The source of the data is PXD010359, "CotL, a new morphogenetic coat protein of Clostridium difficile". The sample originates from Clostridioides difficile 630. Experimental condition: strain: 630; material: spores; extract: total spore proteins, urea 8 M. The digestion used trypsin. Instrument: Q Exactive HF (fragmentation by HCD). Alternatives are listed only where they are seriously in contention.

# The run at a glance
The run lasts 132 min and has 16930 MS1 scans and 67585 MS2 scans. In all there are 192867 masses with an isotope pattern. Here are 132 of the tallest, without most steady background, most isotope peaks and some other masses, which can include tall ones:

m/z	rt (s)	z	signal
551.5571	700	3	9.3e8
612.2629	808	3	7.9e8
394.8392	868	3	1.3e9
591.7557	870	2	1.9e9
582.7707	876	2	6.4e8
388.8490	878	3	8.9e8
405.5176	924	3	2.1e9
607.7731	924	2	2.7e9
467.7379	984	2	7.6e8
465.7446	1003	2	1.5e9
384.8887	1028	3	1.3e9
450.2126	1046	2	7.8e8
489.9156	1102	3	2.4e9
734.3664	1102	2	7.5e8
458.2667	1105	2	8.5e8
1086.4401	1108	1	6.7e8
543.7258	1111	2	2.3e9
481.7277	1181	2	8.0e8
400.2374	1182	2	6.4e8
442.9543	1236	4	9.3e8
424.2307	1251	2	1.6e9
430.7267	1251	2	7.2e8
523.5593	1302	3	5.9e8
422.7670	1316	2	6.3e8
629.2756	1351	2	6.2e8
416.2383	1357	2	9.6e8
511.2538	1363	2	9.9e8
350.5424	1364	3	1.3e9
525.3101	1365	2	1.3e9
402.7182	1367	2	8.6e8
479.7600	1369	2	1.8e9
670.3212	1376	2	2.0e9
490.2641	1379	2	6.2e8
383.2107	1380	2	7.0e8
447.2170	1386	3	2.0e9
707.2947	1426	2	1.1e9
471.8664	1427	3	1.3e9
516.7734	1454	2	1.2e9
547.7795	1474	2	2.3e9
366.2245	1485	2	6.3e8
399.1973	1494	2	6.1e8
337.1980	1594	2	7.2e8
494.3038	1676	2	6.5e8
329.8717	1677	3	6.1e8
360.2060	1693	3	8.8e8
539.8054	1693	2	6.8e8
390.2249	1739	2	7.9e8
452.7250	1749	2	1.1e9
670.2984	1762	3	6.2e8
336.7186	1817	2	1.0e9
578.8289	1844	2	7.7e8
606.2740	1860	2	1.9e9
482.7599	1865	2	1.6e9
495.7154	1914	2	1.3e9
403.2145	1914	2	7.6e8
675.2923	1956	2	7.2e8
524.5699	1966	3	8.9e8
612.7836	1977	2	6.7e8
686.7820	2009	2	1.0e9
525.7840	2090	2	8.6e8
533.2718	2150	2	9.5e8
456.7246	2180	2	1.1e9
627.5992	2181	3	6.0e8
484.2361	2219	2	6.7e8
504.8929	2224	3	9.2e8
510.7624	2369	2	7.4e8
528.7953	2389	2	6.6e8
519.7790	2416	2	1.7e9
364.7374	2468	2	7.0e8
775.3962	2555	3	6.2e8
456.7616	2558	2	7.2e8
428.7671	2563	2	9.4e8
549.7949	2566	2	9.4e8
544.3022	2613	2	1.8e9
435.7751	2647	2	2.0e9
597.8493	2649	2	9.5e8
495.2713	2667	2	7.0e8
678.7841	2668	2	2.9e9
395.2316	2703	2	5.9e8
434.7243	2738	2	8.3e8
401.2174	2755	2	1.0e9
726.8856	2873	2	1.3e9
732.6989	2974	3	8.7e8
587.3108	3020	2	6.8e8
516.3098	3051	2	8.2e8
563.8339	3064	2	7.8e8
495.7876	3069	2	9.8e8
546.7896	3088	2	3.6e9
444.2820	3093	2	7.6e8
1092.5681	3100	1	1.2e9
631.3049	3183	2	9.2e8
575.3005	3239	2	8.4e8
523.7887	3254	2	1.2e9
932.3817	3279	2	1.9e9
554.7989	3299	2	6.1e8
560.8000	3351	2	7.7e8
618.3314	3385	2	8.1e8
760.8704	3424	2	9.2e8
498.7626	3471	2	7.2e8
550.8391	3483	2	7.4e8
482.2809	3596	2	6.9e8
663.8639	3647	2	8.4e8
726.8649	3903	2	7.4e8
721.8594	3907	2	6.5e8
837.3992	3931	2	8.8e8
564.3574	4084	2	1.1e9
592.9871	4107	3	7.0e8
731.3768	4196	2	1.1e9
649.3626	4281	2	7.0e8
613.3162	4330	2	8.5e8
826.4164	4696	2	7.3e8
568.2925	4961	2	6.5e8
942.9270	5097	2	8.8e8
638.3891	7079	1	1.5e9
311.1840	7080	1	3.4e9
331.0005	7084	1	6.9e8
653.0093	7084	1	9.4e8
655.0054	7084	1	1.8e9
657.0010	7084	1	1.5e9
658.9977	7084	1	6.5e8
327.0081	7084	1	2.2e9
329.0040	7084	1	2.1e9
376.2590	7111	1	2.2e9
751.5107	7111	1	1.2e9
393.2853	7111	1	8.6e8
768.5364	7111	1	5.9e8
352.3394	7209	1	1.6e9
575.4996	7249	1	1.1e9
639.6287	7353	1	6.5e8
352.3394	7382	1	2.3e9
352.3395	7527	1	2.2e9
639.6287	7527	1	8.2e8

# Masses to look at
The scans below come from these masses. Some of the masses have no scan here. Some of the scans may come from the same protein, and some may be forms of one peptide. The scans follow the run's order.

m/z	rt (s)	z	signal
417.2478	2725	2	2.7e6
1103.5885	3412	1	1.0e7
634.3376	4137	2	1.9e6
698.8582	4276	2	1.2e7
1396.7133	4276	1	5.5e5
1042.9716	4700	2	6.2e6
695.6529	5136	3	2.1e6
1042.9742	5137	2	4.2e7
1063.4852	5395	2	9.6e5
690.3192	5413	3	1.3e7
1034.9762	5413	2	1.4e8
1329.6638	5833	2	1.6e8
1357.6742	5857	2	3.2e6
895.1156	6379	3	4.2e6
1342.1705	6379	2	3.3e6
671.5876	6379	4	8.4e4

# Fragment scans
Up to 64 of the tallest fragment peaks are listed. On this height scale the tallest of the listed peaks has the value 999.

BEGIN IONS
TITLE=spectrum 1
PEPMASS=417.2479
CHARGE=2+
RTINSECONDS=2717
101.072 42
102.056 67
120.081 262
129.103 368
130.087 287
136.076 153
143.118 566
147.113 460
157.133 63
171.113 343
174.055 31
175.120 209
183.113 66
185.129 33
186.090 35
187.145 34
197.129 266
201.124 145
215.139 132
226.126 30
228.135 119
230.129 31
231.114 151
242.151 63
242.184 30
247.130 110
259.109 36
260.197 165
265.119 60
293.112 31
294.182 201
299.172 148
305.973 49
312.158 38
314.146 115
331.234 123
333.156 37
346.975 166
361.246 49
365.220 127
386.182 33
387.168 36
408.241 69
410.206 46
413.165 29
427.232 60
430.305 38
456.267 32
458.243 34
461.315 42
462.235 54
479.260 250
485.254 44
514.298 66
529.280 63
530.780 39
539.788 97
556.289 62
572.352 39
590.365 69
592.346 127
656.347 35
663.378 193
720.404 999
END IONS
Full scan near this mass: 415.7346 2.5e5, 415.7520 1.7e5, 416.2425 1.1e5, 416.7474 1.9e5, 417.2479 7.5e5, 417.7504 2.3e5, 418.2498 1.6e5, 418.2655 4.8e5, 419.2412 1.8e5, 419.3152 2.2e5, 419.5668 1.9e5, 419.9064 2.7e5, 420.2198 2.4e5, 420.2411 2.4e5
Rank 1: IGAINAFK
Est. probability: 99%
Competing matches: n/a
Explained peaks:
m/z 120.081: imm F
m/z 129.103: y1-H2O
m/z 130.087: y1-NH3
m/z 143.118: a2
m/z 147.113: y1
m/z 157.133: internal-AI-CO
m/z 171.113: b2
m/z 185.129: internal-AI
m/z 228.135: internal-IN
m/z 242.151: b3
m/z 294.182: y2
m/z 299.172: internal-AIN
m/z 333.156: internal-NAF
m/z 365.220: y3
m/z 408.241: parent-H2O(2+)
m/z 462.235: y4-NH3
m/z 479.260: y4
m/z 592.346: y5
m/z 663.378: y6
m/z 720.404: y7

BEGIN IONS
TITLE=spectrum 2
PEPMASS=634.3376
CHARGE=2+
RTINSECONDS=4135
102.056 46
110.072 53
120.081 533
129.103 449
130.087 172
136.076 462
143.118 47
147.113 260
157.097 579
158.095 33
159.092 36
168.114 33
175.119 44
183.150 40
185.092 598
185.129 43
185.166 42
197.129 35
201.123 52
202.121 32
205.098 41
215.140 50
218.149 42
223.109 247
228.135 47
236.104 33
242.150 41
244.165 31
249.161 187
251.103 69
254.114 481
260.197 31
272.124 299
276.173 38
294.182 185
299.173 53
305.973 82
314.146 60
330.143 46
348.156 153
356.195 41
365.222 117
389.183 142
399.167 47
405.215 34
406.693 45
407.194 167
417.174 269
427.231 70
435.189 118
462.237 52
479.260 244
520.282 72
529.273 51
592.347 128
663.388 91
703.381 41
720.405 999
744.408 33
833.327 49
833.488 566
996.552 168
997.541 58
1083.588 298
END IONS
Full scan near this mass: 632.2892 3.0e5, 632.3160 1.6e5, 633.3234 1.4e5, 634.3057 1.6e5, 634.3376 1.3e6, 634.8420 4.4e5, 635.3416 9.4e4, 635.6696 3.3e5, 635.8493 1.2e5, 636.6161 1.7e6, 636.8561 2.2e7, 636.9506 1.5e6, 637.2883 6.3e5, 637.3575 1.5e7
Compared with scan 1, this peptide measures about 434.18 Da heavier. Shared peaks include scan 1's y1, y2, y3, y4, y5, y6 and y7.
Rank 1: SPSYIGAINAFK
Est. probability: 99%
Competing matches: n/a
Explained peaks:
m/z 120.081: imm F
m/z 129.103: y1-H2O
m/z 130.087: y1-NH3
m/z 136.076: imm Y
m/z 147.113: y1
m/z 157.097: a2
m/z 185.092: b2
m/z 185.129: internal-AI
m/z 223.109: internal-SY-CO
m/z 228.135: internal-IN
m/z 242.150: internal-IGA
m/z 251.103: internal-SY
m/z 254.114: b3-H2O
m/z 272.124: b3
m/z 276.173: y2-H2O
m/z 294.182: y2
m/z 299.173: internal-AIN
m/z 330.143: internal-PSY-H2O
m/z 348.156: internal-PSY
m/z 356.195: internal-GAIN
m/z 365.222: y3
m/z 405.215: internal-YIGA
m/z 407.194: a4
m/z 417.174: b4-H2O
m/z 435.189: b4
m/z 462.237: y4-NH3
m/z 479.260: y4
m/z 592.347: y5
m/z 663.388: y6
m/z 703.381: y7-NH3
m/z 720.405: y7
m/z 833.488: y8
m/z 996.552: y9
m/z 1083.588: y10

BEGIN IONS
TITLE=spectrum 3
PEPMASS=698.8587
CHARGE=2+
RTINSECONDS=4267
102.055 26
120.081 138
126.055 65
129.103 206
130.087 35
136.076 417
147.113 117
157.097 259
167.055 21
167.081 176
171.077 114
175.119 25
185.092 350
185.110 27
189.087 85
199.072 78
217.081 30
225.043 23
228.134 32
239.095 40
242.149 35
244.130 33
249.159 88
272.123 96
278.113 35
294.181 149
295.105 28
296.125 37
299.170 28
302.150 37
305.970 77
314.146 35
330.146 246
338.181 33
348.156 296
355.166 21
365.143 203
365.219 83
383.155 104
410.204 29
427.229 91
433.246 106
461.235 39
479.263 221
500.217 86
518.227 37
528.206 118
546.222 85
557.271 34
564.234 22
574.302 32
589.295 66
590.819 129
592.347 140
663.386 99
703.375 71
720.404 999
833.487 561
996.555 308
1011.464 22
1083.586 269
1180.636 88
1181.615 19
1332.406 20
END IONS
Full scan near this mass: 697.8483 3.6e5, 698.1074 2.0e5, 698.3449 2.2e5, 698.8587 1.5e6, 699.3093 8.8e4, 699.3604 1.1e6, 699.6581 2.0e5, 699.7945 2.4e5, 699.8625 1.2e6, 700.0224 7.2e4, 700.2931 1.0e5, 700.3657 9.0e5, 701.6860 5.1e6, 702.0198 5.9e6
Relative to scan 2, this peptide measures about 129.04 Da heavier. Shared peaks include scan 2's y3, y4, y5, y6, y7, y8, y9 and y10. Shifted by that mass: scan 2's b4 to 564.234 (b5 here).
Rank 1: ESPSYIGAINAFK
Est. probability: 99%
Competing matches: n/a
Explained peaks:
m/z 102.055: a1
m/z 120.081: imm F
m/z 129.103: y1-H2O
m/z 130.087: y1-NH3
m/z 136.076: imm Y
m/z 147.113: y1
m/z 157.097: internal-SP-CO
m/z 167.081: internal-SP-H2O
m/z 185.092: internal-SP
m/z 189.087: a2
m/z 199.072: b2-H2O
m/z 217.081: b2
m/z 228.134: internal-IN
m/z 242.149: internal-IGA
m/z 272.123: internal-SPS
m/z 294.181: y2
m/z 296.125: b3-H2O
m/z 299.170: internal-AIN
m/z 330.146: internal-PSY-H2O
m/z 348.156: internal-PSY
m/z 365.219: y3
m/z 383.155: b4-H2O
m/z 479.263: y4
m/z 546.222: b5-H2O
m/z 564.234: b5
m/z 589.295: internal-PSYIGA
m/z 590.819: y11(2+)
m/z 592.347: y5
m/z 663.386: y6
m/z 703.375: y7-NH3
m/z 720.404: y7
m/z 833.487: y8
m/z 996.555: y9
m/z 1083.586: y10
m/z 1180.636: y11

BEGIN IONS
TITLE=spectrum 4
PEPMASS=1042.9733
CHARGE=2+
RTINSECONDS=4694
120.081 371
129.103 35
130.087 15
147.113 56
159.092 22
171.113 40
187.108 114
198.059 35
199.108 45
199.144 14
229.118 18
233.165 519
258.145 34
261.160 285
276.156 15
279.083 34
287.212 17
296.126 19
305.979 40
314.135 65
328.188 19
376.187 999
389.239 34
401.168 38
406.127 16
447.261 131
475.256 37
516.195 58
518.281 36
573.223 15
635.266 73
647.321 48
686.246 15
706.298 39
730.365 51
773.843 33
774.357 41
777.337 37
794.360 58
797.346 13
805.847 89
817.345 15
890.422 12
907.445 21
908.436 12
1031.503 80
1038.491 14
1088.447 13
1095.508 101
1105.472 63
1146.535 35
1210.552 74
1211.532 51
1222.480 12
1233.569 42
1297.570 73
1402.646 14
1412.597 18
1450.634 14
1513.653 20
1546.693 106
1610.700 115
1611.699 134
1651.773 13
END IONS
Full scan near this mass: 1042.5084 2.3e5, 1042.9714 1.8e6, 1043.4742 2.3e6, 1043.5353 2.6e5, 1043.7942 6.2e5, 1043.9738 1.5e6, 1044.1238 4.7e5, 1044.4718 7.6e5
Rank 1: FIDVPTDSDGMIM(ox)EELEK
Est. probability: 99%
Competing matches: n/a
Explained peaks:
m/z 120.081: imm F
m/z 129.103: y1-H2O
m/z 130.087: y1-NH3
m/z 147.113: y1
m/z 171.113: internal-PT-CO
m/z 199.108: internal-PT
m/z 229.118: internal-ID
m/z 233.165: a2
m/z 258.145: y2-H2O
m/z 261.160: b2
m/z 276.156: y2
m/z 296.126: internal-PTD-H2O
m/z 314.135: internal-PTD
m/z 328.188: internal-IDV
m/z 376.187: b3
m/z 389.239: y3
m/z 401.168: internal-PTDS
m/z 406.127: internal-M(ox)EE
m/z 447.261: a4
m/z 475.256: b4
m/z 516.195: internal-PTDSD
m/z 518.281: y4
m/z 647.321: y5
m/z 730.365: y6-CH4SO
m/z 777.337: y6-NH3
m/z 794.360: y6
m/z 797.346: y14-NH3(2+)
m/z 805.847: y14(2+)
m/z 890.422: y7-NH3
m/z 907.445: y7
m/z 1031.503: y9-CH4SO
m/z 1038.491: y8
m/z 1095.508: y9
m/z 1146.535: y10-CH4SO
m/z 1233.569: y11-CH4SO
m/z 1297.570: y11
m/z 1412.597: y12
m/z 1513.653: y13
m/z 1546.693: y14-CH4SO
m/z 1610.700: y14
m/z 1611.699: y14 iso1

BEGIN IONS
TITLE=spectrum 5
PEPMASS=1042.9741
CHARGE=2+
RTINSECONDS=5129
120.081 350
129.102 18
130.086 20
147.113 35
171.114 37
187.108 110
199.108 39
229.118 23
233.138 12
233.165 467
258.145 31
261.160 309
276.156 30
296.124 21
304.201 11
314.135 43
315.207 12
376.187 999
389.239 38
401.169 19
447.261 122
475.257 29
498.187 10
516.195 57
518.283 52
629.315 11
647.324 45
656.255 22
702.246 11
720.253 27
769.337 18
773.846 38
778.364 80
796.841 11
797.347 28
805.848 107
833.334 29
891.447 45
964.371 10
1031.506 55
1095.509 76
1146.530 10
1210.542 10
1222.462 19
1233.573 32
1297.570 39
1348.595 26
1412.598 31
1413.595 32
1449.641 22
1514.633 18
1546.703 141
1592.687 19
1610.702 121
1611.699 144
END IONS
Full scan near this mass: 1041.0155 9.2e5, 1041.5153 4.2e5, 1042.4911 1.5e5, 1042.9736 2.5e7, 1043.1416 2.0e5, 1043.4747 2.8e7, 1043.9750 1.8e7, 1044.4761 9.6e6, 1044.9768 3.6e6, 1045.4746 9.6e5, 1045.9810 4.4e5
Same precursor as scan 4, but 7 min later. A modification may sit on another residue here, which would move the fragments between the two sites. Recurring here: that scan's y3, y4, y5, y9, y11, y12, y14 and y14(2+).
Rank 1: FIDVPTDSDGM(ox)IMEELEK
Est. probability: 99%
Competing matches: n/a
Explained peaks:
m/z 120.081: imm F
m/z 129.102: y1-H2O
m/z 130.086: y1-NH3
m/z 147.113: y1
m/z 171.114: internal-PT-CO
m/z 199.108: internal-PT
m/z 229.118: internal-ID
m/z 233.165: a2
m/z 258.145: y2-H2O
m/z 261.160: b2
m/z 276.156: y2
m/z 296.124: internal-PTD-H2O
m/z 314.135: internal-PTD
m/z 376.187: b3
m/z 389.239: y3
m/z 401.169: internal-PTDS
m/z 447.261: a4
m/z 475.257: b4
m/z 516.195: internal-PTDSD
m/z 518.283: y4
m/z 629.315: y5-H2O
m/z 647.324: y5
m/z 773.846: y14-CH4SO(2+)
m/z 778.364: y6
m/z 796.841: y14-H2O(2+)
m/z 797.347: y14-NH3(2+)
m/z 805.848: y14(2+)
m/z 891.447: y7
m/z 1031.506: y9-CH4SO
m/z 1095.509: y9
m/z 1146.530: y10-CH4SO
m/z 1210.542: y10
m/z 1233.573: y11-CH4SO
m/z 1297.570: y11
m/z 1348.595: y12-CH4SO
m/z 1412.598: y12
m/z 1413.595: y12 iso1
m/z 1449.641: y13-CH4SO
m/z 1546.703: y14-CH4SO
m/z 1592.687: y14-H2O
m/z 1610.702: y14
m/z 1611.699: y14 iso1

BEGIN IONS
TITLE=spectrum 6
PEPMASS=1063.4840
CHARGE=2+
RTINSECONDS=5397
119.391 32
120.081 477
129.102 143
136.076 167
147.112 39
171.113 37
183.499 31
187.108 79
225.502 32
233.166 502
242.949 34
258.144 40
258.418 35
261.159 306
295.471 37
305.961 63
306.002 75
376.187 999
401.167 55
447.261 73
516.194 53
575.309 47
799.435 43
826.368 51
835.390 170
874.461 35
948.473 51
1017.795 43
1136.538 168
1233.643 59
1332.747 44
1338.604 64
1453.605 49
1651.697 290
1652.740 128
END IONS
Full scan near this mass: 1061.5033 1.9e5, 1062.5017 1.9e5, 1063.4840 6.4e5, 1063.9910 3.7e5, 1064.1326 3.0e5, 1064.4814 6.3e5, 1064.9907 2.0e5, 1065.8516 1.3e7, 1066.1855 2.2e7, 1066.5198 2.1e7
Compared with scan 5, the neutral mass is about 41.02 Da heavier. Recurring here: scan 5's b2, b3 and y1. Moved by the same mass, divided by the ion's charge: that scan's y9 to 1136.538, y11 to 1338.604, y12 to 1453.605, y14 to 1651.697, y14(2+) to 826.368.
Rank 1: FIDVPTDSDGMIMEE(cam)LEK
Est. probability: 60%
Competing matches: FIDVPTDSDGMIMEELE(cam)K - 5%
The fragments leave the site open.
Explained peaks for the first candidate:
m/z 120.081: imm F
m/z 129.102: y1-H2O
m/z 147.112: y1
m/z 233.166: a2
m/z 258.144: y2-H2O
m/z 261.159: b2
m/z 376.187: b3
m/z 401.167: internal-PTDS
m/z 516.194: internal-PTDSD
m/z 575.309: y4
m/z 826.368: y14(2+)
m/z 835.390: y6
m/z 948.473: y7
m/z 1136.538: y9
m/z 1338.604: y11
m/z 1453.605: y12
m/z 1651.697: y14

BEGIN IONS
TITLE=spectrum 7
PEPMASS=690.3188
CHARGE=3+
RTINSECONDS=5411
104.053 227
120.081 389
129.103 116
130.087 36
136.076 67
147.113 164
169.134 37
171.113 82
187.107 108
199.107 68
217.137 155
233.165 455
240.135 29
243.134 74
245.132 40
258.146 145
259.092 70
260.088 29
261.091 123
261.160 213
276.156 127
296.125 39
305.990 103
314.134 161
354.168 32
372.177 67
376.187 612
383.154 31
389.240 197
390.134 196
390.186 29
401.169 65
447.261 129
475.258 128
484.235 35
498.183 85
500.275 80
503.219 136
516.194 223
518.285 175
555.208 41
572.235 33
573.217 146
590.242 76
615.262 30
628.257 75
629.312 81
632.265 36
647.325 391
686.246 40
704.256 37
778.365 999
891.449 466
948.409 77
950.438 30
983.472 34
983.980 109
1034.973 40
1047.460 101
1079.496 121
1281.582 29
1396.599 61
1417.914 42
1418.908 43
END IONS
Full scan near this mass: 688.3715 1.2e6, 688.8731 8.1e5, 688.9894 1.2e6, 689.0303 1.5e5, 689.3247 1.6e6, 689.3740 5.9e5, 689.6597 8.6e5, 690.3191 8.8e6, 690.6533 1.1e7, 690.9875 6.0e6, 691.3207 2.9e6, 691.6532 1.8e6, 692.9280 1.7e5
Relative to scan 4, the neutral mass is about 16.00 Da lighter. The peaks in common include that scan's b2, b3, b4, y1, y2, y3, y4 and y5. Shifted by that mass: scan 4's y6 to 778.365, y7 to 891.449, y11 to 1281.582, y12 to 1396.599.
Rank 1: FIDVPTDSDGMIMEELEK
Est. probability: 99%
Competing matches: n/a
Explained peaks:
m/z 104.053: imm M
m/z 120.081: imm F
m/z 129.103: y1-H2O
m/z 130.087: y1-NH3
m/z 147.113: y1
m/z 171.113: internal-PT-CO
m/z 199.107: internal-PT
m/z 217.137: internal-MI-CO
m/z 233.165: a2
m/z 243.134: internal-EL
m/z 245.132: internal-MI
m/z 258.146: y2-H2O
m/z 259.092: internal-EE
m/z 260.088: internal-SDG
m/z 261.091: internal-ME
m/z 261.160: b2
m/z 276.156: y2
m/z 296.125: internal-PTD-H2O
m/z 314.134: internal-PTD
m/z 354.168: internal-EEL-H2O
m/z 372.177: internal-EEL
m/z 376.187: b3
m/z 389.240: y3
m/z 390.134: internal-MEE
m/z 401.169: internal-PTDS
m/z 447.261: a4
m/z 475.258: b4
m/z 500.275: y4-H2O
m/z 503.219: internal-IMEE
m/z 516.194: internal-PTDSD
m/z 518.285: y4
m/z 573.217: internal-PTDSDG
m/z 629.312: y5-H2O
m/z 647.325: y5
m/z 778.365: y6
m/z 891.449: y7
m/z 1034.973: parent(2+)
m/z 1047.460: b10
m/z 1281.582: y11
m/z 1396.599: y12

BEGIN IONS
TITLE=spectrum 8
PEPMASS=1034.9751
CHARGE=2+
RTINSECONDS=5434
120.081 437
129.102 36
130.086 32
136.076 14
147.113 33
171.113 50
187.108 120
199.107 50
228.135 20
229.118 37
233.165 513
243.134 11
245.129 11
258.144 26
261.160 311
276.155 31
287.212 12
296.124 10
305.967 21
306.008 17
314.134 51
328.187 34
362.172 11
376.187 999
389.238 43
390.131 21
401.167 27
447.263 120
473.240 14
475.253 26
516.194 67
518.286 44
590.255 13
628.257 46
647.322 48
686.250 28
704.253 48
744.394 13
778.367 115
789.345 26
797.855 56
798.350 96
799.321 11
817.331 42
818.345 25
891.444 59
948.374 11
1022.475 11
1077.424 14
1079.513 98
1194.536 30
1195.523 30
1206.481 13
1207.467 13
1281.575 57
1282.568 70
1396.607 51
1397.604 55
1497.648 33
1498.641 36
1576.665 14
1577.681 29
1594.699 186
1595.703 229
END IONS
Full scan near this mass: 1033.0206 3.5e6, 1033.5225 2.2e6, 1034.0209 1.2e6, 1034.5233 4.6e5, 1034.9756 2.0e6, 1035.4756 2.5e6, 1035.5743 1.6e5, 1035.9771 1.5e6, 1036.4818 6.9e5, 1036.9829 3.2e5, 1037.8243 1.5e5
Same neutral mass as scan 7, in a different charge state and at about the same time. The peaks in common include scan 7's y2, y3, y4, y5, y6, y7, y11 and y12.
Rank 1: FIDVPTDSDGMIMEELEK
Est. probability: 99%
Competing matches: n/a
Explained peaks:
m/z 120.081: imm F
m/z 129.102: y1-H2O
m/z 130.086: y1-NH3
m/z 147.113: y1
m/z 171.113: internal-PT-CO
m/z 199.107: internal-PT
m/z 229.118: internal-ID
m/z 233.165: a2
m/z 243.134: internal-EL
m/z 258.144: y2-H2O
m/z 261.160: b2
m/z 276.155: y2
m/z 296.124: internal-PTD-H2O
m/z 314.134: internal-PTD
m/z 328.187: internal-IDV
m/z 376.187: b3
m/z 389.238: y3
m/z 390.131: internal-MEE
m/z 401.167: internal-PTDS
m/z 447.263: a4
m/z 475.253: b4
m/z 516.194: internal-PTDSD
m/z 518.286: y4
m/z 647.322: y5
m/z 778.367: y6
m/z 789.345: y14-NH3(2+)
m/z 797.855: y14(2+)
m/z 798.350: y14(2+) iso1
m/z 891.444: y7
m/z 1022.475: y8
m/z 1079.513: y9
m/z 1194.536: y10
m/z 1281.575: y11
m/z 1282.568: y11 iso1
m/z 1396.607: y12
m/z 1397.604: y12 iso1
m/z 1497.648: y13
m/z 1498.641: y13 iso1
m/z 1576.665: y14-H2O
m/z 1577.681: y14-NH3
m/z 1594.699: y14
m/z 1595.703: y14 iso1

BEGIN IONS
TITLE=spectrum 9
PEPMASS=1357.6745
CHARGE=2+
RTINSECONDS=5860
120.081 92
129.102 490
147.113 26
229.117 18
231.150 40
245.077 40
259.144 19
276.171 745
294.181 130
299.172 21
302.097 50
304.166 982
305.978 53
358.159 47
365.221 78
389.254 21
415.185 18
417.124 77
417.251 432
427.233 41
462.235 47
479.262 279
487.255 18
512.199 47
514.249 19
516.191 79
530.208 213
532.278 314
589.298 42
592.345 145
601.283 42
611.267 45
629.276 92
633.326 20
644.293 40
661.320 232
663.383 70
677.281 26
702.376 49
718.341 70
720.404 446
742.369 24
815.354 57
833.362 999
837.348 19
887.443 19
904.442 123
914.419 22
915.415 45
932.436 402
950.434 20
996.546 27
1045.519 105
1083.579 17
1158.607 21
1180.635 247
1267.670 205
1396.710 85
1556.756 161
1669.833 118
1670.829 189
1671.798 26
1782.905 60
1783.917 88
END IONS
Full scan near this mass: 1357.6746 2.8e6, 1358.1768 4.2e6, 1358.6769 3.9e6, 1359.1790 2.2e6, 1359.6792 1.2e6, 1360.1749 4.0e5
Relative to scan 3, this peptide measures about 1317.63 Da heavier. Recurring here: that scan's y3, y4, y5, y6, y7, y9, y10 and y11.
Rank 1: (cam)-VFIDEGDVILC(cam)ESPSYIGAINAFK
Est. probability: 75%
Competing matches: n/a
Explained peaks:
m/z 120.081: imm F
m/z 129.102: a1
m/z 147.113: y1
m/z 229.117: internal-ID
m/z 245.077: internal-DE
m/z 276.171: a2
m/z 294.181: y2
m/z 299.172: internal-AIN
m/z 302.097: internal-DEG
m/z 304.166: b2
m/z 358.159: internal-IDE
m/z 365.221: y3
m/z 389.254: a3
m/z 415.185: internal-IDEG
m/z 417.124: internal-DEGD
m/z 417.251: b3
m/z 462.235: y4-NH3
m/z 479.262: y4
m/z 532.278: b4
m/z 589.298: internal-PSYIGA
m/z 592.345: y5
m/z 633.326: a5
m/z 661.320: b5
m/z 663.383: y6
m/z 718.341: b6
m/z 720.404: y7
m/z 815.354: b7-H2O
m/z 833.362: b7
m/z 904.442: a8
m/z 914.419: b8-H2O
m/z 932.436: b8
m/z 996.546: y9
m/z 1045.519: b9
m/z 1083.579: y10
m/z 1158.607: b10
m/z 1180.635: y11
m/z 1267.670: y12
m/z 1396.710: y13
m/z 1556.756: y14
m/z 1669.833: y15
m/z 1670.829: y15 iso1
m/z 1782.905: y16
m/z 1783.917: y16 iso1

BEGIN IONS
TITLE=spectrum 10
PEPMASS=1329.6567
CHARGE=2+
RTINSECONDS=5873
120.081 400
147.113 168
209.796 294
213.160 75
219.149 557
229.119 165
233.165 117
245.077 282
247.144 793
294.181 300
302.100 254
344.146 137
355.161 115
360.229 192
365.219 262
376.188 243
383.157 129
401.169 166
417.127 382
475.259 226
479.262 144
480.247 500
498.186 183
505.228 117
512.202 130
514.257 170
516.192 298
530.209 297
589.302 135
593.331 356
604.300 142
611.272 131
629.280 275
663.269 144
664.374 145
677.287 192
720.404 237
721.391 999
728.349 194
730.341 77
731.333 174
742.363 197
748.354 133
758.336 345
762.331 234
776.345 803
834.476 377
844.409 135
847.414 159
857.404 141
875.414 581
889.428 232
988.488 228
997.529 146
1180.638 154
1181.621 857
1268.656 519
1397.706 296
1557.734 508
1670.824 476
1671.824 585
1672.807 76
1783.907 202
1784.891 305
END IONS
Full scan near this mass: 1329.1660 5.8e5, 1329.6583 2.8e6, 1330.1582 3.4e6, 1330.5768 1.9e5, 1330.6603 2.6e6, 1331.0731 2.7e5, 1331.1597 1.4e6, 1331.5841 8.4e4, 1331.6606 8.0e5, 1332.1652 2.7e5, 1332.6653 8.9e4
Relative to scan 3, the neutral mass is about 1261.60 Da heavier. Shared peaks include that scan's y1, y2 and y3.
Rank 1: VFIDEGDVILC(cam)ESPSYIGAIN(deam)AFK
Est. probability: 98%
Competing matches: n/a
Explained peaks:
m/z 120.081: imm F
m/z 147.113: y1
m/z 213.160: internal-VI
m/z 219.149: a2
m/z 229.119: internal-ID
m/z 245.077: internal-DE
m/z 247.144: b2
m/z 294.181: y2
m/z 302.100: internal-DEG
m/z 360.229: b3
m/z 365.219: y3
m/z 376.188: internal-FID
m/z 401.169: internal-EGDV
m/z 417.127: internal-DEGD
m/z 475.259: b4
m/z 480.247: y4
m/z 505.228: internal-FIDE
m/z 589.302: internal-PSYIGA
m/z 593.331: y5
m/z 604.300: b5
m/z 664.374: y6
m/z 721.391: y7
m/z 748.354: a7
m/z 758.336: b7-H2O
m/z 776.345: b7
m/z 834.476: y8
m/z 857.404: b8-H2O
m/z 875.414: b8
m/z 988.488: b9
m/z 997.529: y9
m/z 1181.621: y11
m/z 1268.656: y12
m/z 1397.706: y13
m/z 1557.734: y14
m/z 1670.824: y15
m/z 1671.824: y15 iso1
m/z 1783.907: y16

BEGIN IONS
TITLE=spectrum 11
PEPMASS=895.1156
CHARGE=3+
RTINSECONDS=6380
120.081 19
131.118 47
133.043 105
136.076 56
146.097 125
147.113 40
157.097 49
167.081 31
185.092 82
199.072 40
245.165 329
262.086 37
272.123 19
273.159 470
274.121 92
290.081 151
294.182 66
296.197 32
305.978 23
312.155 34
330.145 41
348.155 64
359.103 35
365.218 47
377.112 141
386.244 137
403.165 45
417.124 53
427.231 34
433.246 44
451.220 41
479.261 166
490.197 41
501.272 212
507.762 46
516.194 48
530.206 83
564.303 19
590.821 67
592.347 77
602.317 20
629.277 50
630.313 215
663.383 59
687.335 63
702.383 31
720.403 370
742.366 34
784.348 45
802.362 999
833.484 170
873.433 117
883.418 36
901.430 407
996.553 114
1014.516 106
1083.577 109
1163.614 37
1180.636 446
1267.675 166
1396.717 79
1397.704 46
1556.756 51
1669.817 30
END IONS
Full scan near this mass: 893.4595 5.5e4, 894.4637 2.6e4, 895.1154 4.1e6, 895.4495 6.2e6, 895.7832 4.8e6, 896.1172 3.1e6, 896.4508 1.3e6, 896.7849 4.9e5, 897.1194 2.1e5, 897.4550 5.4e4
Compared with scan 10, this peptide measures about 25.03 Da heavier. The peaks in common include that scan's y1, y2 and y3.
Rank 1: (+26)-VFIDEGDVILC(cam)ESPSYIGAINAFK
Est. probability: 90%
Competing matches: n/a
Explained peaks:
m/z 120.081: imm F
m/z 133.043: imm C(cam)
m/z 136.076: imm Y
m/z 147.113: y1
m/z 157.097: internal-SP-CO
m/z 167.081: internal-SP-H2O
m/z 185.092: internal-SP
m/z 245.165: a2
m/z 262.086: internal-C(cam)E-CO
m/z 272.123: internal-GDV
m/z 273.159: b2
m/z 274.121: internal-LC(cam)
m/z 290.081: internal-C(cam)E
m/z 294.182: y2
m/z 330.145: internal-PSY-H2O
m/z 348.155: internal-PSY
m/z 359.103: internal-C(cam)ES-H2O
m/z 365.218: y3
m/z 377.112: internal-C(cam)ES
m/z 386.244: b3
m/z 403.165: internal-LC(cam)E
m/z 417.124: internal-DEGD
m/z 479.261: y4
m/z 490.197: internal-LC(cam)ES
m/z 501.272: b4
m/z 590.821: y11(2+)
m/z 592.347: y5
m/z 602.317: a5
m/z 630.313: b5
m/z 663.383: y6
m/z 687.335: b6
m/z 720.403: y7
m/z 784.348: b7-H2O
m/z 802.362: b7
m/z 833.484: y8
m/z 873.433: a8
m/z 883.418: b8-H2O
m/z 901.430: b8
m/z 996.553: y9
m/z 1014.516: b9
m/z 1083.577: y10
m/z 1163.614: y11-NH3
m/z 1180.636: y11
m/z 1267.675: y12
m/z 1396.717: y13
m/z 1556.756: y14
m/z 1669.817: y15

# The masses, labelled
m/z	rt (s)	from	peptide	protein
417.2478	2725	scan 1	IGAINAFK	Aminotransferase (Q181R8)
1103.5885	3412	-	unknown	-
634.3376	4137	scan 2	SPSYIGAINAFK	Aminotransferase (Q181R8)
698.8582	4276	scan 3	ESPSYIGAINAFK	Aminotransferase (Q181R8)
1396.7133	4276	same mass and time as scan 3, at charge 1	ESPSYIGAINAFK	Aminotransferase (Q181R8)
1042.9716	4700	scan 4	FIDVPTDSDGMIM(ox)EELEK	Aminotransferase (Q181R8)
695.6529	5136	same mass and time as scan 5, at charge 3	FIDVPTDSDGM(ox)IMEELEK	Aminotransferase (Q181R8)
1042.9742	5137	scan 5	FIDVPTDSDGM(ox)IMEELEK	Aminotransferase (Q181R8)
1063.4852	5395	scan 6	FIDVPTDSDGMIMEE(cam)LEK (uncertain)	Aminotransferase (Q181R8), if the peptide is right
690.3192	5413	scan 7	FIDVPTDSDGMIMEELEK	Aminotransferase (Q181R8)
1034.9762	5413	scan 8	FIDVPTDSDGMIMEELEK	Aminotransferase (Q181R8)
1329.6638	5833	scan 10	VFIDEGDVILC(cam)ESPSYIGAIN(deam)AFK	Aminotransferase (Q181R8)
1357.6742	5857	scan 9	(cam)-VFIDEGDVILC(cam)ESPSYIGAINAFK (uncertain)	Aminotransferase (Q181R8), if the peptide is right
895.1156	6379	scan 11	(+26)-VFIDEGDVILC(cam)ESPSYIGAINAFK	Aminotransferase (Q181R8)
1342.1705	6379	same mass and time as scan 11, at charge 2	(+26)-VFIDEGDVILC(cam)ESPSYIGAINAFK	Aminotransferase (Q181R8)
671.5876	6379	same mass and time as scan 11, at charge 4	(+26)-VFIDEGDVILC(cam)ESPSYIGAINAFK	Aminotransferase (Q181R8)

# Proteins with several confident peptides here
- Scans 1, 2, 3, 4, 5, 7, 8, 10 and 11: 5 peptides of Aminotransferase (CD630_36640, Q181R8). These scans cover residues 111-134 and 140-157 of its 398 residues. Scans 6 and 9 may belong here too.